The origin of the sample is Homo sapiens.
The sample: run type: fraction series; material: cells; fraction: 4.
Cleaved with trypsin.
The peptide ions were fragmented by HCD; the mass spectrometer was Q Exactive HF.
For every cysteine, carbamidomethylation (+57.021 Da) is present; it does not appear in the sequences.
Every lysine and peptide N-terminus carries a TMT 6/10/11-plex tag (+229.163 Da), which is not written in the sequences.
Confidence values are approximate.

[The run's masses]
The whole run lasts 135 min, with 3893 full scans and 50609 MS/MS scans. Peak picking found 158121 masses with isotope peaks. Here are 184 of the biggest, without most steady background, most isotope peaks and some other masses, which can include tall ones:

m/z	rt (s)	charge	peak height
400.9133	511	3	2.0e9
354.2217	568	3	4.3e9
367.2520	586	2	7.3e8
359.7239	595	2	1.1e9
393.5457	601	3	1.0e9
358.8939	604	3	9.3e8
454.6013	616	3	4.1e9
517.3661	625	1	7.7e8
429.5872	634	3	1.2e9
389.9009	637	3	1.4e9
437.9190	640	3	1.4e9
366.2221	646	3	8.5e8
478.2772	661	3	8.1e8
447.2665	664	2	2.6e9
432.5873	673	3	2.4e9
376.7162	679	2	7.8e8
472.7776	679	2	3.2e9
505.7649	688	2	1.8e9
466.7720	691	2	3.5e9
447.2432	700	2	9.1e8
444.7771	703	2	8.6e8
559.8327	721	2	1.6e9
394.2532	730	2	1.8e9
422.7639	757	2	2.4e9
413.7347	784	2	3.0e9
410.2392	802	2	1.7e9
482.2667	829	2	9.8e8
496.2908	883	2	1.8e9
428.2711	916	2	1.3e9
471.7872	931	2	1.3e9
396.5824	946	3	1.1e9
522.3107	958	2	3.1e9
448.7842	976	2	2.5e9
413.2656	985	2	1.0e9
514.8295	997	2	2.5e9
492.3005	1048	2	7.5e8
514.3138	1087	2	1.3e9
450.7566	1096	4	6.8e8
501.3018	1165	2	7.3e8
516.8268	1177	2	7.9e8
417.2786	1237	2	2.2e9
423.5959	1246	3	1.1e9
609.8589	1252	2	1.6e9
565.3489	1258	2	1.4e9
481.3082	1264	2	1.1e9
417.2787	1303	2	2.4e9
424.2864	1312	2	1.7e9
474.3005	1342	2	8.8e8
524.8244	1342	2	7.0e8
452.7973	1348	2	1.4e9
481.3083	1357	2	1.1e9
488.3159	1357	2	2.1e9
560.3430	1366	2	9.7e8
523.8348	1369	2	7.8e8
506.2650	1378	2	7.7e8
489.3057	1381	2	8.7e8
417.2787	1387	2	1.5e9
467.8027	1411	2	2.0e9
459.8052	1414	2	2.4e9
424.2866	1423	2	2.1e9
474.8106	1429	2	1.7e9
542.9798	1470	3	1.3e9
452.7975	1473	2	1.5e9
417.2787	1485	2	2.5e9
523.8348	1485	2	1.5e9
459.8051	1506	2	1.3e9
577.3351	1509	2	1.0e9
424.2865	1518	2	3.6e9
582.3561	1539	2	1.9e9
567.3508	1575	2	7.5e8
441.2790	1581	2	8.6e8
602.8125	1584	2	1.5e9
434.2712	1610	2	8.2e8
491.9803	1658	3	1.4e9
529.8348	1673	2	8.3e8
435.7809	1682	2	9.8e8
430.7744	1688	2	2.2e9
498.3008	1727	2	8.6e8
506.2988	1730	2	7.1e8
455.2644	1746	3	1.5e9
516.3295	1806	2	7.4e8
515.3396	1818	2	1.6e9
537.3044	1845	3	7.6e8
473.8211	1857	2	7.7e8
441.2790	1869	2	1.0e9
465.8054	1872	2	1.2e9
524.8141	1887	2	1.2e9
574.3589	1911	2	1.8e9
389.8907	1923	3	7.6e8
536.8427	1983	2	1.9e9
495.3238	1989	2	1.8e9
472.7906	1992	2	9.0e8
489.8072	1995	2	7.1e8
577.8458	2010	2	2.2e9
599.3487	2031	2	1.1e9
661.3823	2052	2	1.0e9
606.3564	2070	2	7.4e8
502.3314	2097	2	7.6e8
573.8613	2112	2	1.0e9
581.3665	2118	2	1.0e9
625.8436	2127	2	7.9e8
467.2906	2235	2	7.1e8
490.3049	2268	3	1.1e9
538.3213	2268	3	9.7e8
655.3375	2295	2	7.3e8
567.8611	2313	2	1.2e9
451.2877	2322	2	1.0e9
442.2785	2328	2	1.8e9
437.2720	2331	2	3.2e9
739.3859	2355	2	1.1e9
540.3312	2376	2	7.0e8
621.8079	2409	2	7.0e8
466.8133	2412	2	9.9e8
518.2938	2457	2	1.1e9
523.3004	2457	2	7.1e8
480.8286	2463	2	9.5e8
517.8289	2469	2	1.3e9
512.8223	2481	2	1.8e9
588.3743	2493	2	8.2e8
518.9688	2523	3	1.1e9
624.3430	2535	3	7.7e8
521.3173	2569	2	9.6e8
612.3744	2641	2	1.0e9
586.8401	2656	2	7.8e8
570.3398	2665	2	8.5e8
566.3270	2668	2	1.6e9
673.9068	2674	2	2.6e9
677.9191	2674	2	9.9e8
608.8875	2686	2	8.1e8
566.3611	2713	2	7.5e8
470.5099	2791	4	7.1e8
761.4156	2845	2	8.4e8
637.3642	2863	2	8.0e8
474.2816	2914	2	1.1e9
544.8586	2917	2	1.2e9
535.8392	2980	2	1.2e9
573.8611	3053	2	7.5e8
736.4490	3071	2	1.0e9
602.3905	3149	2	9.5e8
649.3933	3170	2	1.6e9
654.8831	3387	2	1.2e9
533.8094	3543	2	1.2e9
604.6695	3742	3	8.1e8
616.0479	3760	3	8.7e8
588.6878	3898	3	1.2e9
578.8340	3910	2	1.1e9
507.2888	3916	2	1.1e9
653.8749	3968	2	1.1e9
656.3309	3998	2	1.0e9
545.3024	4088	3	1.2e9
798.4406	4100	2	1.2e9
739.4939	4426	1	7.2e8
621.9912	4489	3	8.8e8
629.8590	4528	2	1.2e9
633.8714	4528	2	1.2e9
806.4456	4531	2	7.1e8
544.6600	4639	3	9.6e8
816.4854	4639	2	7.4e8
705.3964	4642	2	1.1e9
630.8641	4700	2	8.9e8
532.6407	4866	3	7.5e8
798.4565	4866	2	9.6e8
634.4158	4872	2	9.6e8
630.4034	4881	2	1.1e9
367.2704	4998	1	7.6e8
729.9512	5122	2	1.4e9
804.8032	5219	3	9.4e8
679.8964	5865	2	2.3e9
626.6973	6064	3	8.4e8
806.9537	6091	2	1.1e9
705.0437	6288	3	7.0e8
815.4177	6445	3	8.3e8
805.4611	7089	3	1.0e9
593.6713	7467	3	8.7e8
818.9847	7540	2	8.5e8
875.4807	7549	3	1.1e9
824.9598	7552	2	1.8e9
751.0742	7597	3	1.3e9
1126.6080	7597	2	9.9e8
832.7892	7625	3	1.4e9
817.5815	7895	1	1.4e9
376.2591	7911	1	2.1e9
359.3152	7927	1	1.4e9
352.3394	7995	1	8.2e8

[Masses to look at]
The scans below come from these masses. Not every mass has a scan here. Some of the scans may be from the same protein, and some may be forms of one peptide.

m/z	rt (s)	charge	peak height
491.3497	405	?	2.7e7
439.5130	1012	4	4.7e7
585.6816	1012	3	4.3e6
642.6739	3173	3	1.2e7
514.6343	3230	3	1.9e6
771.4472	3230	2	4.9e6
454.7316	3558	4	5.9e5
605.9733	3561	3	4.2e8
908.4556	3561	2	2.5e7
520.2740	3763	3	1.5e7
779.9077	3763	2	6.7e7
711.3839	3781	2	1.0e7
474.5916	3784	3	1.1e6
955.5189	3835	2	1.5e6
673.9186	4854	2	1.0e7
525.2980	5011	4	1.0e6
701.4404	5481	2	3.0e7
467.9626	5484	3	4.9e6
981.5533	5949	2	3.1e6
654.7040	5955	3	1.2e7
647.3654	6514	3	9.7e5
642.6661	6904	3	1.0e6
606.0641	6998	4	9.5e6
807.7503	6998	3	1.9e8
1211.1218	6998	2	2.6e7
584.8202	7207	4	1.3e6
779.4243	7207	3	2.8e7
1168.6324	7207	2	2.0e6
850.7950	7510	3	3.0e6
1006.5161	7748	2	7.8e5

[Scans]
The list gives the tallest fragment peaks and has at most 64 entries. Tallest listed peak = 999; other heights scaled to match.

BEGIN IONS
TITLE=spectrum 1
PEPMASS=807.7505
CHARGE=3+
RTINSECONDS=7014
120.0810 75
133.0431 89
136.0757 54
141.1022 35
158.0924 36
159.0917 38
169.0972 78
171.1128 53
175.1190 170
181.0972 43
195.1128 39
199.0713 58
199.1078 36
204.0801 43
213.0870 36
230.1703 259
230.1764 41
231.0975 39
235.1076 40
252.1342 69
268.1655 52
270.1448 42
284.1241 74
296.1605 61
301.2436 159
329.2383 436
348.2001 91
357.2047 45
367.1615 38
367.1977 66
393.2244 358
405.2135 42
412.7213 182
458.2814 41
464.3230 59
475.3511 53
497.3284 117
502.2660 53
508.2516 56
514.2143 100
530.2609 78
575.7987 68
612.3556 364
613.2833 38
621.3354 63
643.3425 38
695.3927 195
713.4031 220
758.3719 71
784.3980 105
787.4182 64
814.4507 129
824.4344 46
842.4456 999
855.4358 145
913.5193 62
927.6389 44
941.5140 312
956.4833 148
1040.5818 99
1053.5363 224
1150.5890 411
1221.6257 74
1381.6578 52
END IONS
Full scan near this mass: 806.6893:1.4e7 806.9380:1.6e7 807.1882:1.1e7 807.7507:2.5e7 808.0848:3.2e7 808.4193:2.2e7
Assignments:
* 175.1190 = y1+
* 393.2244 = y3+
* 508.2516 = y4+
* 621.3354 = y5+
* 784.3980 = y6+
* 855.4358 = y7+
* 956.4833 = y8+
* 1053.5363 = y9+
* 1150.5890 = y10+
* 575.7987 = y10++
* 1221.6257 = y11+
* 1381.6578 = y12+
* 329.2383 = b1+
* 497.3284 = b3+
* 612.3556 = b4+
* 713.4031 = b5+
* 842.4456 = b6+
* 941.5140 = b7+
* 1040.5818 = b8+
* 158.0924 = y1-NH3+
* 695.3927 = b5-H2O+
* 824.4344 = b6-H2O+
* 301.2436 = a1+
* 814.4507 = a6+
* 913.5193 = a7+
* 141.1022 = internal PA-CO
* 169.0972 = internal PA
* 171.1128 = internal PT-CO
* 181.0972 = internal PT-H2O
* 195.1128 = internal PP
* 199.1078 = internal PT
* 213.0870 = internal TE-H2O
* 231.0975 = internal TE
* 235.1076 = internal AY
* 252.1342 = internal PTA-H2O
* 270.1448 = internal PTA
* 284.1241 = internal PAD
* 296.1605 = internal PPT
* 367.1977 = internal APPT
* 514.2143 = internal PADTE
* 530.2609 = internal PPTAY
* 613.2833 = internal PADTEV
* 643.3425 = internal PPTAYI
* 120.0810 = immonium F
* 133.0431 = immonium C(cam)
* 136.0757 = immonium Y
* 230.1703 = cleaved tag
Sequence: VPADTEVVCAPPTAYIDFAR
Reliability: very high, 99%

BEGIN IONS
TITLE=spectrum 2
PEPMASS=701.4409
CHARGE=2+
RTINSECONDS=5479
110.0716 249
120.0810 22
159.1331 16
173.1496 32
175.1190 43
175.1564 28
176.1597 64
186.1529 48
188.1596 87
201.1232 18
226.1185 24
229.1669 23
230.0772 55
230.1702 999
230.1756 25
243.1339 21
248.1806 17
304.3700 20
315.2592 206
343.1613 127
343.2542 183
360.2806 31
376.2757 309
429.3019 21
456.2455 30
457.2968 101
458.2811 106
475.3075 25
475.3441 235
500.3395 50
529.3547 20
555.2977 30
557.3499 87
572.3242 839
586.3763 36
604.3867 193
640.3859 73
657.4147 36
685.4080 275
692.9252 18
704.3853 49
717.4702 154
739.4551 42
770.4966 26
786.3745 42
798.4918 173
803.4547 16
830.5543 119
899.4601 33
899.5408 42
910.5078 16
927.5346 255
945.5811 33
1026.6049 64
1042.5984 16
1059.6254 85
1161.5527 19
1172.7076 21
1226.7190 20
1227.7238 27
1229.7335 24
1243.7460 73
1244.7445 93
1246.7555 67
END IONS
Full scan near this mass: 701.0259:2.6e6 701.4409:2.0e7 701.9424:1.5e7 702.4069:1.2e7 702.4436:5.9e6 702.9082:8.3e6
Assignments:
* 376.2757 = y1+
* 475.3441 = y2+
* 604.3867 = y3+
* 717.4702 = y4+
* 830.5543 = y5+
* 945.5811 = y6+
* 1059.6254 = y7+
* 343.2542 = b1+
* 457.2968 = b2+
* 572.3242 = b3+
* 685.4080 = b4+
* 798.4918 = b5+
* 927.5346 = b6+
* 1026.6049 = b7+
* 586.3763 = y3-H2O+
* 1042.5984 = y7-NH3+
* 555.2977 = b3-NH3+
* 910.5078 = b6-NH3+
* 315.2592 = a1+
* 429.3019 = a2+
* 657.4147 = a4+
* 770.4966 = a5+
* 899.5408 = a6+
* 692.9252 = parent-NH3++
* 230.0772 = internal ND
* 243.1339 = internal IE
* 343.1613 = internal NDI
* 456.2455 = internal NDII
* 230.1702 = cleaved tag
Sequence: INDIIEVK
Reliability: very high, 99%

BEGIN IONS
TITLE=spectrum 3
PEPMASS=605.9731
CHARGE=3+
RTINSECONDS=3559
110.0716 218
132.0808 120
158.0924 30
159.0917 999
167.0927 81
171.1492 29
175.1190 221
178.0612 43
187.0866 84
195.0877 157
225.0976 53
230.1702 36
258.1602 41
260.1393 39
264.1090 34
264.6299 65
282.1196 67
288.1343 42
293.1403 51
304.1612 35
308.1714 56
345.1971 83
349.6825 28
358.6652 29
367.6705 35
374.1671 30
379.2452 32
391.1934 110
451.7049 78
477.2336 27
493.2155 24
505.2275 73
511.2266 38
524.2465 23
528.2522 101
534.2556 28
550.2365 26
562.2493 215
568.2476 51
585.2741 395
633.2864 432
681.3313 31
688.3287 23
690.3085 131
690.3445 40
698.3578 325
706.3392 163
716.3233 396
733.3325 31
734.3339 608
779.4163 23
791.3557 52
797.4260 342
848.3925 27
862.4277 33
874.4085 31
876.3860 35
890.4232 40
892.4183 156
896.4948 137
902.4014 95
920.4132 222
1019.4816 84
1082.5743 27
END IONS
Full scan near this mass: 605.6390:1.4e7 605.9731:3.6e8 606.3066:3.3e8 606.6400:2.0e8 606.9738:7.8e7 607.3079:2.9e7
Assignments:
* 175.1190 = y1+
* 304.1612 = y2+
* 391.1934 = y3+
* 528.2522 = y4+
* 264.6299 = y4++
* 585.2741 = y5+
* 293.1403 = y5++
* 698.3578 = y6+
* 349.6825 = y6++
* 797.4260 = y7+
* 896.4948 = y8+
* 1082.5743 = y9+
* 345.1971 = b1+
* 505.2275 = b2+
* 562.2493 = b3+
* 633.2864 = b4+
* 734.3339 = b5+
* 920.4132 = b6+
* 1019.4816 = b7+
* 158.0924 = y1-NH3+
* 374.1671 = y3-NH3+
* 511.2266 = y4-NH3+
* 568.2476 = y5-NH3+
* 681.3313 = y6-NH3+
* 779.4163 = y7-H2O+
* 716.3233 = b5-H2O+
* 902.4014 = b6-H2O+
* 477.2336 = a2+
* 534.2556 = a3+
* 706.3392 = a5+
* 892.4183 = a6+
* 167.0927 = internal GH-CO
* 195.0877 = internal GH
* 225.0976 = internal HS
* 260.1393 = internal TW-CO
* 264.1090 = internal GHS-H2O
* 282.1196 = internal GHS
* 288.1343 = internal TW
* 308.1714 = internal LGH
* 110.0716 = immonium H
* 159.0917 = immonium W
* 230.1702 = cleaved tag
Sequence: DCGATWVVLGHSER
Reliability: very high, 99%

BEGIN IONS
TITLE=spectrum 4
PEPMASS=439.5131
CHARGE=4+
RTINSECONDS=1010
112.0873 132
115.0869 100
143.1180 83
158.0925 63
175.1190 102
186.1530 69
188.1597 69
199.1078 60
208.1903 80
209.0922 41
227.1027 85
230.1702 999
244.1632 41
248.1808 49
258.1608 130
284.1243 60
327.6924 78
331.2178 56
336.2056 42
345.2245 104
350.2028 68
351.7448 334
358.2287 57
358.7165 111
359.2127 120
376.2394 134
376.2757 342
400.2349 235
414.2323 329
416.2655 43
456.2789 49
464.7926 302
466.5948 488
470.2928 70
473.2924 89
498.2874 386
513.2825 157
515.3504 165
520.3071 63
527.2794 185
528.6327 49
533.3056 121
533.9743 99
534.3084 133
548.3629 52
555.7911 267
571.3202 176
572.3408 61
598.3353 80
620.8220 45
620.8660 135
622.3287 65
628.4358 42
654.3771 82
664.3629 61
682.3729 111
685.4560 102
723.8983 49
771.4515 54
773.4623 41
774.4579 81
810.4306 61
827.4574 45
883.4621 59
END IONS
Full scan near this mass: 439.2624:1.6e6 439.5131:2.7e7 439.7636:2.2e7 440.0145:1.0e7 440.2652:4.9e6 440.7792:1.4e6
Assignments:
* 376.2757 = y1+
* 351.7448 = y4++
* 416.2655 = y5++
* 464.7926 = y6++
* 572.3408 = y8++
* 620.8660 = y9++
* 359.2127 = b1+
* 258.1608 = b2++
* 350.2028 = b4++
* 827.4574 = b5+
* 414.2323 = b5++
* 527.2794 = b7++
* 555.7911 = b8++
* 515.3504 = y2-NH3+
* 628.4358 = y3-NH3+
* 685.4560 = y4-NH3+
* 456.2789 = y6-NH3++
* 520.3071 = y7-NH3++
* 498.2874 = b2-NH3+
* 682.3729 = b4-NH3+
* 810.4306 = b5-NH3+
* 331.2178 = a1+
* 199.1078 = internal PE-CO
* 209.0922 = internal PE-H2O
* 227.1027 = internal PE
* 284.1243 = internal PEG
* 112.0873 = immonium R-NH3
* 230.1702 = cleaved tag
Sequence: ERPSQPEGLRK
Reliability: very high, 99%

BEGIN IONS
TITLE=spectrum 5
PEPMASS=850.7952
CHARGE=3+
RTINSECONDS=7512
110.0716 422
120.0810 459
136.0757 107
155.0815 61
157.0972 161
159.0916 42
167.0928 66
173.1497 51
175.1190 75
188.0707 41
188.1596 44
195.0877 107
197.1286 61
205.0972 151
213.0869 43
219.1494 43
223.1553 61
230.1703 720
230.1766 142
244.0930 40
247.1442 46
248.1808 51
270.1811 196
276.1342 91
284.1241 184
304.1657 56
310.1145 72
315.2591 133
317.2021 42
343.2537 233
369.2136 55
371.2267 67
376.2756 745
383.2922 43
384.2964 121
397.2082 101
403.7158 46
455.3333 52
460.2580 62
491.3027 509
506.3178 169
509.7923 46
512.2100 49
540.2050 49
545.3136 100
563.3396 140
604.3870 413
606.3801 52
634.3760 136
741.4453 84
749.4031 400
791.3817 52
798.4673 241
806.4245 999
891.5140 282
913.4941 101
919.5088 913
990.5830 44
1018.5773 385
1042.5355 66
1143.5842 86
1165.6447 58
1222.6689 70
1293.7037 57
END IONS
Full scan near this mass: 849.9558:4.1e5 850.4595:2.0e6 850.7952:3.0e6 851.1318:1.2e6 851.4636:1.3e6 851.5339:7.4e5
Assignments:
* 376.2756 = y1+
* 491.3027 = y2+
* 604.3870 = y3+
* 741.4453 = y4+
* 371.2267 = y4++
* 798.4673 = y5+
* 913.4941 = y6+
* 1042.5355 = y7+
* 1143.5842 = y8+
* 343.2537 = b1+
* 506.3178 = b2+
* 563.3396 = b3+
* 634.3760 = b4+
* 749.4031 = b5+
* 806.4245 = b6+
* 919.5088 = b7+
* 1018.5773 = b8+
* 1165.6447 = b9+
* 1222.6689 = b10+
* 1293.7037 = b11+
* 315.2591 = a1+
* 606.3801 = a4+
* 891.5140 = a7+
* 990.5830 = a8+
* 167.0928 = internal GH-CO
* 195.0877 = internal GH
* 205.0972 = internal FG
* 219.1494 = internal VF-CO
* 244.0930 = internal GAD
* 247.1442 = internal VF
* 270.1811 = internal GLV
* 276.1342 = internal FGA
* 304.1657 = internal VFG
* 310.1145 = internal DGH
* 110.0716 = immonium H
* 120.0810 = immonium F
* 136.0757 = immonium Y
* 230.1703 = cleaved tag
Sequence: LYGADGLVFGALTEDGHIDK isolated at M+1
Reliability: high, 90%

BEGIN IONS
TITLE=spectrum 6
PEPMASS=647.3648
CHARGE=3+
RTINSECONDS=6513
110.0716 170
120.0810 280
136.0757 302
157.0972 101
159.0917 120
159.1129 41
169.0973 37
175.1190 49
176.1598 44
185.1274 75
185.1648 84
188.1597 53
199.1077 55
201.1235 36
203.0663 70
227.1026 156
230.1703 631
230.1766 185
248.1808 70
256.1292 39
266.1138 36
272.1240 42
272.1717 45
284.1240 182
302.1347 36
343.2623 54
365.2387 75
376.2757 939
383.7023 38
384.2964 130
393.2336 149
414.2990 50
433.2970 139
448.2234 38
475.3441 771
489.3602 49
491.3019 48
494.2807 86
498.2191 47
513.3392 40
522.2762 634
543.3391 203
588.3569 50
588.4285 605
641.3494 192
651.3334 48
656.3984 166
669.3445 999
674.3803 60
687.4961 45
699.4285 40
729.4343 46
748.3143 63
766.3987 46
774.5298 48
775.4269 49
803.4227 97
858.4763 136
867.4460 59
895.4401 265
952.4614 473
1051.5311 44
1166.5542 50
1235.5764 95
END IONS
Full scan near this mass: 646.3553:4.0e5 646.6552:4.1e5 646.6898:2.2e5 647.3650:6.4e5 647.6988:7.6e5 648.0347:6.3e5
Assignments:
* 376.2757 = y1+
* 475.3441 = y2+
* 588.4285 = y3+
* 687.4961 = y4+
* 774.5298 = y5+
* 393.2336 = b1+
* 522.2762 = b2+
* 669.3445 = b3+
* 766.3987 = b4+
* 895.4401 = b5+
* 952.4614 = b6+
* 1051.5311 = b7+
* 1166.5542 = b8+
* 651.3334 = b3-H2O+
* 1235.5764 = b9-H2O+
* 365.2387 = a1+
* 494.2807 = a2+
* 867.4460 = a5+
* 157.0972 = internal GV
* 199.1077 = internal PE-CO
* 203.0663 = internal DS
* 227.1026 = internal PE
* 266.1138 = internal PEG-H2O
* 272.1240 = internal GVD
* 284.1240 = internal PEG
* 302.1347 = internal VDS
* 498.2191 = internal PEGVD
* 120.0810 = immonium F
* 136.0757 = immonium Y
* 230.1703 = cleaved tag
Sequence: YEFPEGVDSVIVK
Reliability: very high, 99%

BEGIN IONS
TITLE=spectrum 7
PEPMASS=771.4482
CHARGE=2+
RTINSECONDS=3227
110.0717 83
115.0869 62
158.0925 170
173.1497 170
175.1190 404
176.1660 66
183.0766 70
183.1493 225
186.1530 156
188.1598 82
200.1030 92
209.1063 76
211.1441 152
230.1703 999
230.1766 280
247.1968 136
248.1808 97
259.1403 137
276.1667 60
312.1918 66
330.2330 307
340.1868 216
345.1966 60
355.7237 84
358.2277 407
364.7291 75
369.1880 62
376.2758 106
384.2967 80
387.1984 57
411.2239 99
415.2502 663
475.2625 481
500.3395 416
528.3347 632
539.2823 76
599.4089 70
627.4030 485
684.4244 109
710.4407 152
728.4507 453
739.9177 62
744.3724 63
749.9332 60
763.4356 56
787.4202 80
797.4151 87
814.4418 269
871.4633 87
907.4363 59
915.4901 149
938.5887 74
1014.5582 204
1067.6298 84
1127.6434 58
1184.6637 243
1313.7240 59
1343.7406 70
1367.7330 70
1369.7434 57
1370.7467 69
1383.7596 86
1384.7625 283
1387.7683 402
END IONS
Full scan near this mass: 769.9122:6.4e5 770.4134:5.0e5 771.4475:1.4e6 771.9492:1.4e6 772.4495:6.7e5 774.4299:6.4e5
Assignments:
* 175.1190 = y1+
* 276.1667 = y2+
* 475.2625 = y4+
* 814.4418 = y7+
* 915.4901 = y8+
* 1014.5582 = y9+
* 1127.6434 = y10+
* 1184.6637 = y11+
* 358.2277 = b1+
* 415.2502 = b2+
* 528.3347 = b3+
* 627.4030 = b4+
* 728.4507 = b5+
* 938.5887 = b7+
* 1067.6298 = b8+
* 158.0925 = y1-NH3+
* 259.1403 = y2-NH3+
* 387.1984 = y3-NH3+
* 797.4151 = y7-NH3+
* 710.4407 = b5-H2O+
* 330.2330 = a1+
* 500.3395 = a3+
* 599.4089 = a4+
* 183.1493 = internal PI-CO
* 200.1030 = internal AQ
* 211.1441 = internal PI
* 312.1918 = internal TPI
* 340.1868 = internal PIE
* 411.2239 = internal PIEA
* 539.2823 = internal PIEAQ
* 230.1703 = cleaved tag
Sequence: QGIVTPIEAQTR
Reliability: very high, 99%

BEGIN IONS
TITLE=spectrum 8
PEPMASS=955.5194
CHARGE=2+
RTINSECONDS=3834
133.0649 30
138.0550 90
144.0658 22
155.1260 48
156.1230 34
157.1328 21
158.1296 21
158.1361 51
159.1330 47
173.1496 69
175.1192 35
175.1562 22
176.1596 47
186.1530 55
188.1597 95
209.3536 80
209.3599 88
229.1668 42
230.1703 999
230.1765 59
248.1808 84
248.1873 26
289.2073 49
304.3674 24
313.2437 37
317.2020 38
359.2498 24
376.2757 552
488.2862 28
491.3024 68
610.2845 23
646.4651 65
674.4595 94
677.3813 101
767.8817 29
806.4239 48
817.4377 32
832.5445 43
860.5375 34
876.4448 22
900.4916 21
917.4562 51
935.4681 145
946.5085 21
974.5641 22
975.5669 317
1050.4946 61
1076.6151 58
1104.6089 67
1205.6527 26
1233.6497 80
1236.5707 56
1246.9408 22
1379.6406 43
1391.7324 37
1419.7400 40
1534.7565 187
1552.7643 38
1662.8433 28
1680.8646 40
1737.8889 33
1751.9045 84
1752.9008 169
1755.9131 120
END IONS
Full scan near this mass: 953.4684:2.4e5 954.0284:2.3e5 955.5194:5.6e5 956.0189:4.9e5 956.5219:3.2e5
Assignments:
* 376.2757 = y1+
* 491.3024 = y2+
* 677.3813 = y3+
* 806.4239 = y4+
* 935.4681 = y5+
* 1050.4946 = y6+
* 1236.5707 = y7+
* 317.2020 = b1+
* 674.4595 = b2+
* 860.5375 = b3+
* 975.5669 = b4+
* 488.2862 = b4++
* 1104.6089 = b5+
* 1233.6497 = b6+
* 1419.7400 = b7+
* 1534.7565 = b8+
* 767.8817 = b8++
* 359.2498 = y1-NH3+
* 917.4562 = y5-H2O+
* 289.2073 = a1+
* 646.4651 = a2+
* 832.5445 = a3+
* 1076.6151 = a5+
* 1205.6527 = a6+
* 1391.7324 = a7+
* 946.5085 = parent-H2O++
* 230.1703 = cleaved tag
Sequence: SKWDEEWDK
Reliability: very high, 99%

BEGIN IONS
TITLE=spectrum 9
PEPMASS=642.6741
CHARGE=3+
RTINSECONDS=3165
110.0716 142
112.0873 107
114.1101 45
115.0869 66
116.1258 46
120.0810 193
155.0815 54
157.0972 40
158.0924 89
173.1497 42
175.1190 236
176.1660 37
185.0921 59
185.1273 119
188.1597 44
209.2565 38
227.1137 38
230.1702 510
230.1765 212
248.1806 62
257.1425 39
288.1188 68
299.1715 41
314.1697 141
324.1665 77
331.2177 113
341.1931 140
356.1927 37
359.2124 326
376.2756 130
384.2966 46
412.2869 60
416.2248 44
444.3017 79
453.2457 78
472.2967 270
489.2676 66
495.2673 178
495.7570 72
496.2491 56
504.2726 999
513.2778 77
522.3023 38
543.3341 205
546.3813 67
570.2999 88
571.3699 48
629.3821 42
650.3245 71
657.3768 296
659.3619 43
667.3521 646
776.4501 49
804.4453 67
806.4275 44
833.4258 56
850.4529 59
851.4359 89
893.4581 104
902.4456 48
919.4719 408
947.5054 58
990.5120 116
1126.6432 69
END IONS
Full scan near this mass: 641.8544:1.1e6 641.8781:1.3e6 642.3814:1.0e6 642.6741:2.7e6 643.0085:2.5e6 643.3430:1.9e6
Assignments:
* 175.1190 = y1+
* 416.2248 = y4+
* 513.2778 = y5+
* 257.1425 = y5++
* 570.2999 = y6+
* 667.3521 = y7+
* 504.2726 = y10++
* 359.2124 = b1+
* 472.2967 = b2+
* 543.3341 = b3+
* 657.3768 = b4+
* 804.4453 = b5+
* 919.4719 = b6+
* 158.0924 = y1-NH3+
* 495.2673 = y5-H2O+
* 496.2491 = y5-NH3+
* 650.3245 = y7-NH3+
* 806.4275 = y8-NH3+
* 893.4581 = y9-NH3+
* 990.5120 = y10-NH3+
* 495.7570 = y10-NH3++
* 902.4456 = b6-NH3+
* 331.2177 = a1+
* 444.3017 = a2+
* 629.3821 = a4+
* 776.4501 = a5+
* 155.0815 = internal PG
* 157.0972 = internal PS-CO
* 185.0921 = internal PS
* 185.1273 = internal LA
* 299.1715 = internal LAN
* 341.1931 = internal PSR
* 112.0873 = immonium R-NH3
* 120.0810 = immonium F
* 230.1702 = cleaved tag
Sequence: ELANFDPSRPGPPSGR
Reliability: very high, 99%

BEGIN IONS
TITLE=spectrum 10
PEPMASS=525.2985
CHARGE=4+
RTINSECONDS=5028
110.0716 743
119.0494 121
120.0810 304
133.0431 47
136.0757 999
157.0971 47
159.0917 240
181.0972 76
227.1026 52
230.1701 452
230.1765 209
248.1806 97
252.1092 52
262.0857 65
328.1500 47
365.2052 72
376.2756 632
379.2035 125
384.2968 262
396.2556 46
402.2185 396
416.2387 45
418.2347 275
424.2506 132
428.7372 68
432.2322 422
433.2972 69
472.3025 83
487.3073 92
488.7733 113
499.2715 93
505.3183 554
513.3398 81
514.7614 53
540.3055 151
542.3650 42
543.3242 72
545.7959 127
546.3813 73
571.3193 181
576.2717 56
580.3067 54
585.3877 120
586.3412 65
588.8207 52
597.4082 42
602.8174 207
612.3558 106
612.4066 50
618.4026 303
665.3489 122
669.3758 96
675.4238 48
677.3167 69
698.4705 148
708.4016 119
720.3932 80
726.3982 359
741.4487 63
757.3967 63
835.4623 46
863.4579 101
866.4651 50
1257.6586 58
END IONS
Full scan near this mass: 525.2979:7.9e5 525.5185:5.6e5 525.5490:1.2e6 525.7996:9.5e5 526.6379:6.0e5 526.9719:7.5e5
Assignments:
* 376.2756 = y1+
* 505.3183 = y2+
* 618.4026 = y3+
* 402.2185 = b2+
* 499.2715 = b3+
* 612.3558 = b4+
* 669.3758 = b5+
* 726.3982 = b6+
* 863.4579 = b7+
* 432.2322 = b7++
* 488.7733 = b8++
* 545.7959 = b9++
* 602.8174 = b10++
* 487.3073 = y2-H2O+
* 835.4623 = a7+
* 252.1092 = internal GGH
* 110.0716 = immonium H
* 136.0757 = immonium Y
* 230.1701 = cleaved tag
Sequence: GDPIGGHINNYLLEK
Reliability: very high, 99%

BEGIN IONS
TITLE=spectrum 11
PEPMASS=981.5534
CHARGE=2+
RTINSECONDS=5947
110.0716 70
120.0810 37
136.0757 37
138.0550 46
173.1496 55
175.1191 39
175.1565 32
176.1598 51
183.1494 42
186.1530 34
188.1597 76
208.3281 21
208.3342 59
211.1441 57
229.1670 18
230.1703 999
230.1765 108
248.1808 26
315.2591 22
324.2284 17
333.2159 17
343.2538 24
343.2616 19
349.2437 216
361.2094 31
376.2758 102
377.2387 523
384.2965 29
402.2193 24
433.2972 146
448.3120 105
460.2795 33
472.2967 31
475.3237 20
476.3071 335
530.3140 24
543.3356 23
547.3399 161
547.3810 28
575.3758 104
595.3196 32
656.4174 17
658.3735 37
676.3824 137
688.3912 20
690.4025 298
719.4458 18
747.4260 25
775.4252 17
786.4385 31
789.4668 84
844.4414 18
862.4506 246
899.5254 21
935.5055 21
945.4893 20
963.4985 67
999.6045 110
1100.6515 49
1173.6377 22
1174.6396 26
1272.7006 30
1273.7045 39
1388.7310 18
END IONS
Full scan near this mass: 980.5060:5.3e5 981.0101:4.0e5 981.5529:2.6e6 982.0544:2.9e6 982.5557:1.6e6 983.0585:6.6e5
Assignments:
* 376.2758 = y1+
* 433.2972 = y2+
* 547.3399 = y3+
* 676.3824 = y4+
* 789.4668 = y5+
* 999.6045 = y7+
* 1100.6515 = y8+
* 1272.7006 = y10+
* 377.2387 = b1+
* 476.3071 = b2+
* 575.3758 = b3+
* 690.4025 = b4+
* 747.4260 = b5+
* 862.4506 = b6+
* 963.4985 = b7+
* 1173.6377 = b9+
* 530.3140 = y3-NH3+
* 658.3735 = y4-H2O+
* 844.4414 = b6-H2O+
* 945.4893 = b7-H2O+
* 349.2437 = a1+
* 448.3120 = a2+
* 547.3810 = a3+
* 935.5055 = a7+
* 183.1494 = internal PL-CO
* 211.1441 = internal PL
* 324.2284 = internal PLI
* 120.0810 = immonium F
* 230.1703 = cleaved tag
* 1174.6396 = b9+ isotope
* 1273.7045 = y10+ isotope
Sequence: FVVDGDTPLIENGK
Reliability: very high, 99%

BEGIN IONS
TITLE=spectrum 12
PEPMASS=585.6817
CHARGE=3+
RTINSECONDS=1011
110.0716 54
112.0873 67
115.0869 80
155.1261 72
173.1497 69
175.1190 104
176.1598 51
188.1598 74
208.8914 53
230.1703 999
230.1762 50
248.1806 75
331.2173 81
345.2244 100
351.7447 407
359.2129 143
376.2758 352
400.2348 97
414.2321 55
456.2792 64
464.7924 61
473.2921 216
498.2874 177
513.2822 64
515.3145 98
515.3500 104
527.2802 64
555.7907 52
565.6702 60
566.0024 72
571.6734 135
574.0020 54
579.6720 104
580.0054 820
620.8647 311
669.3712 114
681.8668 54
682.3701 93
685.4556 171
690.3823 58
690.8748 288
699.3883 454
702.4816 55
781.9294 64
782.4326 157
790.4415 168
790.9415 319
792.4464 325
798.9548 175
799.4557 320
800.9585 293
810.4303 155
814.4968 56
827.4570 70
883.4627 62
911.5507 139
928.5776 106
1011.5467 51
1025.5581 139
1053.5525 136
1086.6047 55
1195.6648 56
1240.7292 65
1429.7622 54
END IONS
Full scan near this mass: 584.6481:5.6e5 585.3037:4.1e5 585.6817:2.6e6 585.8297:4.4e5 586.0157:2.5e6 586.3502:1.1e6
The same neutral mass as scan 4, at another charge and at about the same time. The peaks in common include scan 4's b5+, b5++, b7++, b8++, y1+, y4++, y6++ and y9++.
Assignments:
* 376.2758 = y1+
* 702.4816 = y4+
* 351.7447 = y4++
* 928.5776 = y6+
* 464.7924 = y6++
* 1240.7292 = y9+
* 620.8647 = y9++
* 359.2129 = b1+
* 515.3145 = b2+
* 827.4570 = b5+
* 414.2321 = b5++
* 1053.5525 = b7+
* 527.2802 = b7++
* 555.7907 = b8++
* 690.3823 = b10++
* 515.3500 = y2-NH3+
* 685.4556 = y4-NH3+
* 814.4968 = y5-NH3+
* 911.5507 = y6-NH3+
* 456.2792 = y6-NH3++
* 498.2874 = b2-NH3+
* 682.3701 = b4-NH3+
* 810.4303 = b5-NH3+
* 681.8668 = b10-NH3++
* 331.2173 = a1+
* 1025.5581 = a7+
* 579.6720 = parent-H2O+++
* 580.0054 = parent-NH3+++
* 112.0873 = immonium R-NH3
* 230.1703 = cleaved tag
Sequence: ERPSQPEGLRK
Reliability: very high, 99%

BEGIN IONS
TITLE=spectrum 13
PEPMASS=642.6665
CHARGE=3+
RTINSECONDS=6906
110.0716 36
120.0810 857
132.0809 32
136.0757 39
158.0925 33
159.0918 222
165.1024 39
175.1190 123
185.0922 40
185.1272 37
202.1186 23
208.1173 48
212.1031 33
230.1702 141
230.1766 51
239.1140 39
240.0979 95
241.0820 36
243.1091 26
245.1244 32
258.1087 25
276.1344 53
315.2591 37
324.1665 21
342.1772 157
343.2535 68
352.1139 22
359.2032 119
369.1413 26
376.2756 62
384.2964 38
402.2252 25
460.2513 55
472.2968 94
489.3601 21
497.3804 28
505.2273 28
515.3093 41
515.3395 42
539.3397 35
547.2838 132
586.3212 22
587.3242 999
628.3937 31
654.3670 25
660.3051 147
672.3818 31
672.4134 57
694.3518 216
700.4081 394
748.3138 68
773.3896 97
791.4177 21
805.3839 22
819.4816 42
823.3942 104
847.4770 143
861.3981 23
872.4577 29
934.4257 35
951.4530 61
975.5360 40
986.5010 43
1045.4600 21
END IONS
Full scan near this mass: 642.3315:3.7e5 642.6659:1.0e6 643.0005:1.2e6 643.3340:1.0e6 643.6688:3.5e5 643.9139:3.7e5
Assignments:
* 175.1190 = y1+
* 359.2032 = y3+
* 460.2513 = y4+
* 547.2838 = y5+
* 694.3518 = y6+
* 823.3942 = y7+
* 951.4530 = y8+
* 343.2535 = b1+
* 472.2968 = b2+
* 587.3242 = b3+
* 700.4081 = b4+
* 847.4770 = b5+
* 975.5360 = b6+
* 158.0925 = y1-NH3+
* 245.1244 = y2-NH3+
* 342.1772 = y3-NH3+
* 805.3839 = y7-H2O+
* 934.4257 = y8-NH3+
* 315.2591 = a1+
* 672.4134 = a4+
* 819.4816 = a5+
* 185.0922 = internal PS
* 240.0979 = internal QE-H2O
* 258.1087 = internal QE
* 276.1344 = internal FQ
* 505.2273 = internal EDIF
* 120.0810 = immonium F
* 230.1702 = cleaved tag
Sequence: LEDIFQQEFSTPSR
Reliability: very high, 99%

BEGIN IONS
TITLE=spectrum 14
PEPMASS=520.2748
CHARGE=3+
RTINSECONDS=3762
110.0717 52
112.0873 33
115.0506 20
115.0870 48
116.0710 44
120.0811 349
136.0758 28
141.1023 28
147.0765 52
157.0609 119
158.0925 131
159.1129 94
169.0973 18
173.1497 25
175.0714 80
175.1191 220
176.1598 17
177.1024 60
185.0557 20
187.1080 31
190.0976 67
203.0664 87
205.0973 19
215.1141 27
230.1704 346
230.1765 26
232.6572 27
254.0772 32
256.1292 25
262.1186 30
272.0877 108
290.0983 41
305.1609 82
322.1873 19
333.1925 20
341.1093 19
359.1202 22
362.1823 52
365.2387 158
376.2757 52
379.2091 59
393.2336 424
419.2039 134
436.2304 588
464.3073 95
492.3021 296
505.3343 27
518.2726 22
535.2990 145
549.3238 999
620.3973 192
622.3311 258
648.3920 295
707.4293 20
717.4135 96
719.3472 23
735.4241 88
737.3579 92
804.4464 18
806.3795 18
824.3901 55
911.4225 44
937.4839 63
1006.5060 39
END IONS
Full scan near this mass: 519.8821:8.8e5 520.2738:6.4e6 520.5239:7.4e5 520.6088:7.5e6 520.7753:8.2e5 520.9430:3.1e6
Assignments:
* 175.1191 = y1+
* 322.1873 = y2+
* 379.2091 = y3+
* 436.2304 = y4+
* 535.2990 = y5+
* 622.3311 = y6+
* 737.3579 = y7+
* 824.3901 = y8+
* 911.4225 = y9+
* 393.2336 = b1+
* 492.3021 = b2+
* 549.3238 = b3+
* 648.3920 = b4+
* 735.4241 = b5+
* 937.4839 = b7+
* 158.0925 = y1-NH3+
* 305.1609 = y2-NH3+
* 362.1823 = y3-NH3+
* 419.2039 = y4-NH3+
* 518.2726 = y5-NH3+
* 719.3472 = y7-H2O+
* 806.3795 = y8-H2O+
* 717.4135 = b5-H2O+
* 804.4464 = b6-H2O+
* 1006.5060 = b8-H2O+
* 365.2387 = a1+
* 464.3073 = a2+
* 620.3973 = a4+
* 707.4293 = a5+
* 115.0506 = internal GG
* 147.0765 = internal SS-CO
* 157.0609 = internal SS-H2O
* 159.1129 = internal VS-CO
* 169.0973 = internal VS-H2O
* 175.0714 = internal SS
* 177.1024 = internal GF-CO
* 185.0557 = internal SD-H2O
* 187.1080 = internal VS
* 203.0664 = internal SD
* 205.0973 = internal GF
* 262.1186 = internal GGF
* 272.0877 = internal SSD-H2O
* 290.0983 = internal SSD
* 112.0873 = immonium R-NH3
* 120.0811 = immonium F
* 136.0758 = immonium Y
* 230.1704 = cleaved tag
Sequence: YVGVSSDSVGGFR
Reliability: very high, 99%

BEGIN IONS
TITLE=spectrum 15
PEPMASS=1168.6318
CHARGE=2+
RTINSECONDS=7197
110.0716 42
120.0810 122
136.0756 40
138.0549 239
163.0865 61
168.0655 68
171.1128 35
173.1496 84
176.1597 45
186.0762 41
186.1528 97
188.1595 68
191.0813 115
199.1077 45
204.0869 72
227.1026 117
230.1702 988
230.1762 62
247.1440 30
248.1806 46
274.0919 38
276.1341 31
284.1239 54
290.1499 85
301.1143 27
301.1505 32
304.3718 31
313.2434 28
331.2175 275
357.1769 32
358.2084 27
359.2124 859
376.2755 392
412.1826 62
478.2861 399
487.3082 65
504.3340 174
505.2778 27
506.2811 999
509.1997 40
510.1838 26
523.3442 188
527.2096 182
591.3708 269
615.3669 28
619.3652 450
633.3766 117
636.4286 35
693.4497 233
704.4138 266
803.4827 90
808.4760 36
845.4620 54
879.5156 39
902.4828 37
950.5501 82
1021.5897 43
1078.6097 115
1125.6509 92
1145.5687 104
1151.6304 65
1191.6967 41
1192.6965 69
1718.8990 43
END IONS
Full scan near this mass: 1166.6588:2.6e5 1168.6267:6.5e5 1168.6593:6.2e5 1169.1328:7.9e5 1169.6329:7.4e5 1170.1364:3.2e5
Assignments:
* 376.2755 = y1+
* 504.3340 = y2+
* 633.3766 = y3+
* 704.4138 = y4+
* 803.4827 = y5+
* 950.5501 = y6+
* 1021.5897 = y7+
* 1078.6097 = y8+
* 1191.6967 = y9+
* 359.2124 = b1+
* 506.2811 = b2+
* 619.3652 = b3+
* 845.4620 = b5+
* 902.4828 = b6+
* 1145.5687 = b8+
* 487.3082 = y2-NH3+
* 615.3669 = y3-H2O+
* 331.2175 = a1+
* 478.2861 = a2+
* 591.3708 = a3+
* 171.1128 = internal IG
* 199.1077 = internal PE-CO
* 227.1026 = internal PE
* 247.1440 = internal FV
* 276.1341 = internal GAF
* 284.1239 = internal PEG
* 301.1143 = internal GQD
* 357.1769 = internal QDI
* 412.1826 = internal PEGQ
* 527.2096 = internal PEGQD
* 120.0810 = immonium F
* 230.1702 = cleaved tag
Sequence: EFLPEGQDIGAFVAEQK
Reliability: very high, 99%

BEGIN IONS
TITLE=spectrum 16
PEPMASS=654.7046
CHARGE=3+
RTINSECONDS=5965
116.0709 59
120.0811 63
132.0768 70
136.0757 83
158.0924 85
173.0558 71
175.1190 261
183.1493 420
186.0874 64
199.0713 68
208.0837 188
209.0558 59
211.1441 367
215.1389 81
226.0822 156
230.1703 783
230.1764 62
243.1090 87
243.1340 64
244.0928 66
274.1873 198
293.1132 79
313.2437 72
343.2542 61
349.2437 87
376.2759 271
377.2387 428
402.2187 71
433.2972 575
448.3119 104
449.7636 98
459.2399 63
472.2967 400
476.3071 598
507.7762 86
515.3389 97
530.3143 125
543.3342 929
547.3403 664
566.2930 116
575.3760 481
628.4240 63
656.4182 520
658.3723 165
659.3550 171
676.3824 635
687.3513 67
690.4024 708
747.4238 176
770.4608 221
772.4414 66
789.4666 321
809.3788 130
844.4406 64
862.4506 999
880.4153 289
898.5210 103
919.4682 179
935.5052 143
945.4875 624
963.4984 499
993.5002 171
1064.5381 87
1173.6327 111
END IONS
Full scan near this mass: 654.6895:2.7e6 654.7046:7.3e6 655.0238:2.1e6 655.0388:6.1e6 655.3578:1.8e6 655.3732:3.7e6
The same neutral mass as scan 11, in a different charge state and at about the same time. The peaks in common include that scan's b6+, b7+, b9+, y1+, y2+, y3+, y4+ and y5+.
Assignments:
* 376.2759 = y1+
* 433.2972 = y2+
* 547.3403 = y3+
* 676.3824 = y4+
* 789.4666 = y5+
* 377.2387 = b1+
* 476.3071 = b2+
* 575.3760 = b3+
* 690.4024 = b4+
* 747.4238 = b5+
* 862.4506 = b6+
* 963.4984 = b7+
* 1173.6327 = b9+
* 530.3143 = y3-NH3+
* 658.3723 = y4-H2O+
* 659.3550 = y4-NH3+
* 772.4414 = y5-NH3+
* 844.4406 = b6-H2O+
* 945.4875 = b7-H2O+
* 349.2437 = a1+
* 448.3119 = a2+
* 935.5052 = a7+
* 173.0558 = internal DG
* 183.1493 = internal PL-CO
* 211.1441 = internal PL
* 215.1389 = internal IE-CO
* 226.0822 = internal EN-H2O
* 243.1340 = internal IE
* 244.0928 = internal EN
* 120.0811 = immonium F
* 230.1703 = cleaved tag
Sequence: FVVDGDTPLIENGK
Reliability: very high, 99%

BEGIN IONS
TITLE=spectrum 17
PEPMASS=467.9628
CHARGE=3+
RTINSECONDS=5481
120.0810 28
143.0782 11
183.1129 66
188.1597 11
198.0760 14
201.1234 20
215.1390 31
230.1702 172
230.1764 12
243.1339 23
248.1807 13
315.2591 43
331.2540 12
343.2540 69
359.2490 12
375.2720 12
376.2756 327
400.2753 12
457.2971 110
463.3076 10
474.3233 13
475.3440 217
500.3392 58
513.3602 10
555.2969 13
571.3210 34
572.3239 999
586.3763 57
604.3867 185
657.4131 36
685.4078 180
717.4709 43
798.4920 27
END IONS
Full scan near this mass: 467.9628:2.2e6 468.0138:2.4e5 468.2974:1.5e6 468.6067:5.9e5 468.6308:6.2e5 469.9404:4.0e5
The same neutral mass as scan 2, at another charge and at about the same time. The peaks in common include that scan's b2+, b3+, b4+, b5+, y1+, y2+, y3+ and y4+.
Assignments:
* 376.2756 = y1+
* 475.3440 = y2+
* 604.3867 = y3+
* 717.4709 = y4+
* 343.2540 = b1+
* 457.2971 = b2+
* 572.3239 = b3+
* 685.4078 = b4+
* 798.4920 = b5+
* 359.2490 = y1-NH3+
* 586.3763 = y3-H2O+
* 555.2969 = b3-NH3+
* 315.2591 = a1+
* 657.4131 = a4+
* 215.1390 = internal IE-CO
* 243.1339 = internal IE
* 230.1702 = cleaved tag
Sequence: INDIIEVK
Reliability: very high, 99%

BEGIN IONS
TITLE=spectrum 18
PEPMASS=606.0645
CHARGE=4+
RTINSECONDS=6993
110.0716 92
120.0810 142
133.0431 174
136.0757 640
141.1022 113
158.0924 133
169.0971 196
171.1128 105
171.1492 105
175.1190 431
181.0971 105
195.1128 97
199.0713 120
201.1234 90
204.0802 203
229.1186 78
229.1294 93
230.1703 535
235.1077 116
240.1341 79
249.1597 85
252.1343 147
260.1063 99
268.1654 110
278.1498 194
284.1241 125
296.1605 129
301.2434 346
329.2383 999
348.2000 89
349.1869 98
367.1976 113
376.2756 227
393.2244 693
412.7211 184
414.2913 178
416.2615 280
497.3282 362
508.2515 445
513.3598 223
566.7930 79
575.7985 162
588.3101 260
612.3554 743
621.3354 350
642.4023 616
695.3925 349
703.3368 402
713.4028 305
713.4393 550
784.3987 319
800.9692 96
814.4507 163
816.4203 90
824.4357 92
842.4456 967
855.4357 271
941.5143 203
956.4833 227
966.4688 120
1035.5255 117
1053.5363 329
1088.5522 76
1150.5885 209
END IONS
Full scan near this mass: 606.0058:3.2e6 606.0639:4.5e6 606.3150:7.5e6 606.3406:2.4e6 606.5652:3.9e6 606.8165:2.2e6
The same neutral mass as scan 1, at another charge and at about the same time. Recurring here: that scan's y4+, y5+, y6+, y7+, y8+, y9+, y10+ and y10++.
Assignments:
* 175.1190 = y1+
* 393.2244 = y3+
* 508.2515 = y4+
* 621.3354 = y5+
* 784.3987 = y6+
* 855.4357 = y7+
* 956.4833 = y8+
* 1053.5363 = y9+
* 1150.5885 = y10+
* 575.7985 = y10++
* 329.2383 = b1+
* 497.3282 = b3+
* 612.3554 = b4+
* 713.4028 = b5+
* 842.4456 = b6+
* 941.5143 = b7+
* 158.0924 = y1-NH3+
* 229.1294 = y2-NH3+
* 1035.5255 = y9-H2O+
* 566.7930 = y10-H2O++
* 695.3925 = b5-H2O+
* 824.4357 = b6-H2O+
* 301.2434 = a1+
* 814.4507 = a6+
* 141.1022 = internal PA-CO
* 169.0971 = internal PA
* 195.1128 = internal PP
* 201.1234 = internal EV-CO
* 229.1186 = internal EV
* 235.1077 = internal AY
* 260.1063 = internal VC
* 278.1498 = internal PPT-H2O
* 284.1241 = internal PAD
* 296.1605 = internal PPT
* 367.1976 = internal APPT
* 120.0810 = immonium F
* 133.0431 = immonium C(cam)
* 136.0757 = immonium Y
* 230.1703 = cleaved tag
Sequence: VPADTEVVCAPPTAYIDFAR
Reliability: very high, 99%
Another precursor seems to contribute: LAVEALSSLDGDLAGR, 3+, precursor 606.01. Ions: b2+ 414.2913, y4+ 416.2615, b3+ 513.3598, y6+ 588.3101, b4+ 642.4023, y7+ 703.3368, b5+ 713.4393, y8+ 816.4203

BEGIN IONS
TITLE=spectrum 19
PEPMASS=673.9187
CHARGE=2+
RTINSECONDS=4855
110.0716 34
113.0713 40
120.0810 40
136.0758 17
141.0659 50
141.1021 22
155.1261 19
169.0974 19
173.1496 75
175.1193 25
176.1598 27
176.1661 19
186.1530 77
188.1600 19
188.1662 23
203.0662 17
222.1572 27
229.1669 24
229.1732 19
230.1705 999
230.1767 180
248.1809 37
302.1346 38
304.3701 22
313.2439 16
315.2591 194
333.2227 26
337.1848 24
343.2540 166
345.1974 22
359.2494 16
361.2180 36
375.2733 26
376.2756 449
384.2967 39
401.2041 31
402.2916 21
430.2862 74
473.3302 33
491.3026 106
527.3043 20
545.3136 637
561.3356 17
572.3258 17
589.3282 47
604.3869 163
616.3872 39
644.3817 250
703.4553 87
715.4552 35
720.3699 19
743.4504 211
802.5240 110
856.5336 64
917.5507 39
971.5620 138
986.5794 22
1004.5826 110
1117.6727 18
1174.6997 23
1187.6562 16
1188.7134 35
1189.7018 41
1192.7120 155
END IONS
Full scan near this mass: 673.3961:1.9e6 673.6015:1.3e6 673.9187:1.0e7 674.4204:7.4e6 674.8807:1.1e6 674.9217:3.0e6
Assignments:
* 376.2756 = y1+
* 491.3026 = y2+
* 604.3869 = y3+
* 703.4553 = y4+
* 802.5240 = y5+
* 917.5507 = y6+
* 1004.5826 = y7+
* 343.2540 = b1+
* 430.2862 = b2+
* 545.3136 = b3+
* 644.3817 = b4+
* 743.4504 = b5+
* 856.5336 = b6+
* 971.5620 = b7+
* 359.2494 = y1-NH3+
* 986.5794 = y7-H2O+
* 527.3043 = b3-H2O+
* 315.2591 = a1+
* 402.2916 = a2+
* 616.3872 = a4+
* 715.4552 = a5+
* 203.0662 = internal SD
* 302.1346 = internal SDV
* 401.2041 = internal SDVV
* 230.1705 = cleaved tag
Sequence: ISDVVLDK
Reliability: very high, 99%

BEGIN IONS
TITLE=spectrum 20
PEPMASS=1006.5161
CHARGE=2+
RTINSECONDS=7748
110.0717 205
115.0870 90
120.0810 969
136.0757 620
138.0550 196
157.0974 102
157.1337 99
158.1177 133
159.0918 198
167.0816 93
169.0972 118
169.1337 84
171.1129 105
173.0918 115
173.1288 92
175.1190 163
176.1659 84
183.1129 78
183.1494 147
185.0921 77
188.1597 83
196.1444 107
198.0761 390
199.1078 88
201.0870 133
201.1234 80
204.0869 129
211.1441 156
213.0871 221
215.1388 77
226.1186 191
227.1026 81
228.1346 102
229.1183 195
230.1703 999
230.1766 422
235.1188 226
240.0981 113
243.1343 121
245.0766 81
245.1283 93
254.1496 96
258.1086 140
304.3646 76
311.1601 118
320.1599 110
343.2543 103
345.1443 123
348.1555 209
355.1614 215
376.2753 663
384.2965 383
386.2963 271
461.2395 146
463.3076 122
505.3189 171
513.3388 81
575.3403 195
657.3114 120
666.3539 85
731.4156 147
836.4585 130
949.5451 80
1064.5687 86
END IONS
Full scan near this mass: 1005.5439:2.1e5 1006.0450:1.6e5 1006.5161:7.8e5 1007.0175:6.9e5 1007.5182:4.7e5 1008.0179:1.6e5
Assignments: no assignments
Sequence: no reliable match

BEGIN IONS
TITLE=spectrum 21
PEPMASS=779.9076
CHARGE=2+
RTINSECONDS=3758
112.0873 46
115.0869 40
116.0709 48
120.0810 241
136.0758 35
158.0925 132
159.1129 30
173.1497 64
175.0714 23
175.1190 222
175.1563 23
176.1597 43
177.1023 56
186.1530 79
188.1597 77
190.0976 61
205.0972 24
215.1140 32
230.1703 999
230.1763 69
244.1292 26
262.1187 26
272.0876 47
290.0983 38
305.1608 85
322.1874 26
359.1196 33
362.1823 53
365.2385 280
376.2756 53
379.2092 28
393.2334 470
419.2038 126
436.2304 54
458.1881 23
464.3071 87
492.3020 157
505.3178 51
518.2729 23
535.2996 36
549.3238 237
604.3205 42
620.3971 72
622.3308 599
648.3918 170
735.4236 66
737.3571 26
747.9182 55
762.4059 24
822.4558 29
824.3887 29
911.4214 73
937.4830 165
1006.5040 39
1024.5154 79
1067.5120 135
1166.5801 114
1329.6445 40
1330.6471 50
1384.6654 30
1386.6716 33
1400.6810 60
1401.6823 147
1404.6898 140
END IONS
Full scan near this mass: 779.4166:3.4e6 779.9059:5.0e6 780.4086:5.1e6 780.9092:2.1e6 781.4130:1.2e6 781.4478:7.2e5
Same neutral mass as scan 14, in a different charge state and at about the same time. The peaks in common include that scan's y2+, y3+, y4+, y5+, y6+, y7+, y8+ and y9+.
Assignments:
* 175.1190 = y1+
* 322.1874 = y2+
* 379.2092 = y3+
* 436.2304 = y4+
* 535.2996 = y5+
* 622.3308 = y6+
* 737.3571 = y7+
* 824.3887 = y8+
* 911.4214 = y9+
* 1067.5120 = y11+
* 1166.5801 = y12+
* 393.2334 = b1+
* 492.3020 = b2+
* 549.3238 = b3+
* 648.3918 = b4+
* 735.4236 = b5+
* 822.4558 = b6+
* 937.4830 = b7+
* 1024.5154 = b8+
* 158.0925 = y1-NH3+
* 305.1608 = y2-NH3+
* 362.1823 = y3-NH3+
* 419.2038 = y4-NH3+
* 518.2729 = y5-NH3+
* 604.3205 = y6-H2O+
* 1006.5040 = b8-H2O+
* 365.2385 = a1+
* 464.3071 = a2+
* 620.3971 = a4+
* 175.0714 = internal SS
* 177.1023 = internal GF-CO
* 205.0972 = internal GF
* 244.1292 = internal GVS
* 262.1187 = internal GGF
* 272.0876 = internal SSD-H2O
* 290.0983 = internal SSD
* 112.0873 = immonium R-NH3
* 120.0810 = immonium F
* 136.0758 = immonium Y
* 230.1703 = cleaved tag
Sequence: YVGVSSDSVGGFR
Reliability: very high, 99%

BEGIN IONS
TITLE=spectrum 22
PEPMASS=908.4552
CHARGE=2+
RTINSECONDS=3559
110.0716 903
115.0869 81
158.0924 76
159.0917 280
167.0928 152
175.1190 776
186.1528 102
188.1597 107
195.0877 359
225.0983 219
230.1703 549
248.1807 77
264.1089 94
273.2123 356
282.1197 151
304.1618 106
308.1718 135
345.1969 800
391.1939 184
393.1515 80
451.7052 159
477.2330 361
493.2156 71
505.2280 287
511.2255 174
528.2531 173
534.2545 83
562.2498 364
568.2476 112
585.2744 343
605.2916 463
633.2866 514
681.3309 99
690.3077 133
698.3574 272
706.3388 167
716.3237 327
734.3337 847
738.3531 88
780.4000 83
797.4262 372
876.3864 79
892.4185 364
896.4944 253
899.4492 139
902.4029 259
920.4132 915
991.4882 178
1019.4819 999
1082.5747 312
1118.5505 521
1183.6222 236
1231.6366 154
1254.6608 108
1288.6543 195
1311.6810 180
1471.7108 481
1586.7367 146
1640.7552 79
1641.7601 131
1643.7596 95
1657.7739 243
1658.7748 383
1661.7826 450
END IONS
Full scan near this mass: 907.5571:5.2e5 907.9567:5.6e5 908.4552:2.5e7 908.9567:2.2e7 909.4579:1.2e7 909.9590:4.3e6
The same neutral mass as scan 3, in a different charge state and at about the same time. The peaks in common include that scan's y2+, y3+, y4+, y5+, y6+, y7+, y8+ and y9+.
Assignments:
* 175.1190 = y1+
* 304.1618 = y2+
* 391.1939 = y3+
* 528.2531 = y4+
* 585.2744 = y5+
* 698.3574 = y6+
* 797.4262 = y7+
* 896.4944 = y8+
* 1082.5747 = y9+
* 1183.6222 = y10+
* 1254.6608 = y11+
* 1311.6810 = y12+
* 1471.7108 = y13+
* 345.1969 = b1+
* 505.2280 = b2+
* 562.2498 = b3+
* 633.2866 = b4+
* 734.3337 = b5+
* 920.4132 = b6+
* 1019.4819 = b7+
* 1118.5505 = b8+
* 1231.6366 = b9+
* 1288.6543 = b10+
* 158.0924 = y1-NH3+
* 511.2255 = y4-NH3+
* 568.2476 = y5-NH3+
* 681.3309 = y6-NH3+
* 780.4000 = y7-NH3+
* 716.3237 = b5-H2O+
* 902.4029 = b6-H2O+
* 477.2330 = a2+
* 534.2545 = a3+
* 605.2916 = a4+
* 706.3388 = a5+
* 892.4185 = a6+
* 991.4882 = a7+
* 899.4492 = parent-H2O++
* 167.0928 = internal GH-CO
* 195.0877 = internal GH
* 225.0983 = internal HS
* 264.1089 = internal GHS-H2O
* 282.1197 = internal GHS
* 308.1718 = internal LGH
* 110.0716 = immonium H
* 159.0917 = immonium W
* 230.1703 = cleaved tag
Sequence: DCGATWVVLGHSER
Reliability: very high, 99%

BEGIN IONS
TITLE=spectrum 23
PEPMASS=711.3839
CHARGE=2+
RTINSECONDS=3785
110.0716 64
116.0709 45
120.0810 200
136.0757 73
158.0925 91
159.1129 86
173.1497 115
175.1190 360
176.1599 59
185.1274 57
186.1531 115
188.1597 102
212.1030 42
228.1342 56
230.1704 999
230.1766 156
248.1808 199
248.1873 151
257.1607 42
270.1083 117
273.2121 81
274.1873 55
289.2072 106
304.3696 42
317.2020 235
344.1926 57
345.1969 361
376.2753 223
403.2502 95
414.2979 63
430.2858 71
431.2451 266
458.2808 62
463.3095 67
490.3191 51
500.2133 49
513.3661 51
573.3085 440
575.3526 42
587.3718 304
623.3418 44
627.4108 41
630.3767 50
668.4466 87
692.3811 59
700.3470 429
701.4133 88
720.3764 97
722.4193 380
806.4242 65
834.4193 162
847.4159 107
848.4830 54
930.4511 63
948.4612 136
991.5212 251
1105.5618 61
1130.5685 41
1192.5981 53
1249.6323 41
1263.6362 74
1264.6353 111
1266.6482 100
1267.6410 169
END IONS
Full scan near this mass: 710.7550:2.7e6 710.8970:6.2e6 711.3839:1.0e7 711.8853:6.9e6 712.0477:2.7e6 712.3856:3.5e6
Assignments:
* 175.1190 = y1+
* 274.1873 = y2+
* 575.3526 = y5+
* 722.4193 = y6+
* 991.5212 = y9+
* 1105.5618 = y10+
* 317.2020 = b1+
* 431.2451 = b2+
* 700.3470 = b5+
* 847.4159 = b6+
* 948.4612 = b7+
* 158.0925 = y1-NH3+
* 257.1607 = y2-NH3+
* 344.1926 = y3-NH3+
* 930.4511 = b7-H2O+
* 1130.5685 = b9-H2O+
* 289.2072 = a1+
* 403.2502 = a2+
* 270.1083 = internal PGD
* 120.0810 = immonium F
* 230.1704 = cleaved tag
Sequence: SNPGDFTLSVR
Reliability: very high, 99%

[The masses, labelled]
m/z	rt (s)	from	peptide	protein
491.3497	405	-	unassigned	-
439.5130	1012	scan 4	ERPSQPEGLRK	EIF4G1
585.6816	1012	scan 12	ERPSQPEGLRK	EIF4G1
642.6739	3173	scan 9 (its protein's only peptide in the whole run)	ELANFDPSRPGPPSGR	LSR (rests on one peptide)
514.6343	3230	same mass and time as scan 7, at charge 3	QGIVTPIEAQTR	RBM10
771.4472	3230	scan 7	QGIVTPIEAQTR	RBM10
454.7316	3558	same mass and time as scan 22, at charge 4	DCGATWVVLGHSER	TPI1
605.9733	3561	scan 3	DCGATWVVLGHSER	TPI1
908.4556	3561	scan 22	DCGATWVVLGHSER	TPI1
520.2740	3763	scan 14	YVGVSSDSVGGFR	CLINT1
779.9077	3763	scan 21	YVGVSSDSVGGFR	CLINT1
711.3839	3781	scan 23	SNPGDFTLSVR	PTPN11
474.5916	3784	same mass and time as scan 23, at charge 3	SNPGDFTLSVR	PTPN11
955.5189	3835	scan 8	SKWDEEWDK	CLINT1
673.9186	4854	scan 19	ISDVVLDK	EIF4G1 (or a close relative)
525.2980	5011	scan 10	GDPIGGHINNYLLEK	MYO1D
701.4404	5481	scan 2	INDIIEVK	MYO1D
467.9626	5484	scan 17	INDIIEVK	MYO1D
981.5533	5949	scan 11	FVVDGDTPLIENGK	MYO1D
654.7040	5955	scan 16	FVVDGDTPLIENGK	MYO1D
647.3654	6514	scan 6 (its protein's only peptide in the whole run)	YEFPEGVDSVIVK	SIDT2 (rests on one peptide)
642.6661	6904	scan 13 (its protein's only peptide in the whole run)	LEDIFQQEFSTPSR	SENP3 (rests on one peptide)
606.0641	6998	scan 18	VPADTEVVCAPPTAYIDFAR	TPI1
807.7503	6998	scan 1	VPADTEVVCAPPTAYIDFAR	TPI1
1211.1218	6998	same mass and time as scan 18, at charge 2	VPADTEVVCAPPTAYIDFAR	TPI1
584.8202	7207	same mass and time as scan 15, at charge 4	EFLPEGQDIGAFVAEQK	EIF4G1
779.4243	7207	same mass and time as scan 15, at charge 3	EFLPEGQDIGAFVAEQK	EIF4G1
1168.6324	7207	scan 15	EFLPEGQDIGAFVAEQK	EIF4G1
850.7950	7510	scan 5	LYGADGLVFGALTEDGHIDK isolated at M+1	-
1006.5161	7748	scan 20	unassigned	-

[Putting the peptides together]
- Scans 1, 3, 18 and 22: 2 peptides of Triosephosphate isomerase (TPI1, P60174). These scans cover residues 34-53 and 86-99 of its 249 residues.
- Scans 2, 10, 11, 16 and 17: 3 peptides of Unconventional myosin-Id (MYO1D, O94832). These scans cover residues 174-188, 282-295 and 359-366 of its 1006 residues.
- Scans 4, 12, 15 and 19: 3 peptides of Eukaryotic translation initiation factor 4 gamma 1 (EIF4G1, Q04637). These scans cover residues 636-643, 1196-1206 and 1405-1421 of its 1599 residues. 1 of the peptides could also come from a close relative.
- Scans 8, 14 and 21: 2 peptides of Clathrin interactor 1 (CLINT1, Q14677). These scans cover residues 159-171 and 182-190 of its 625 residues.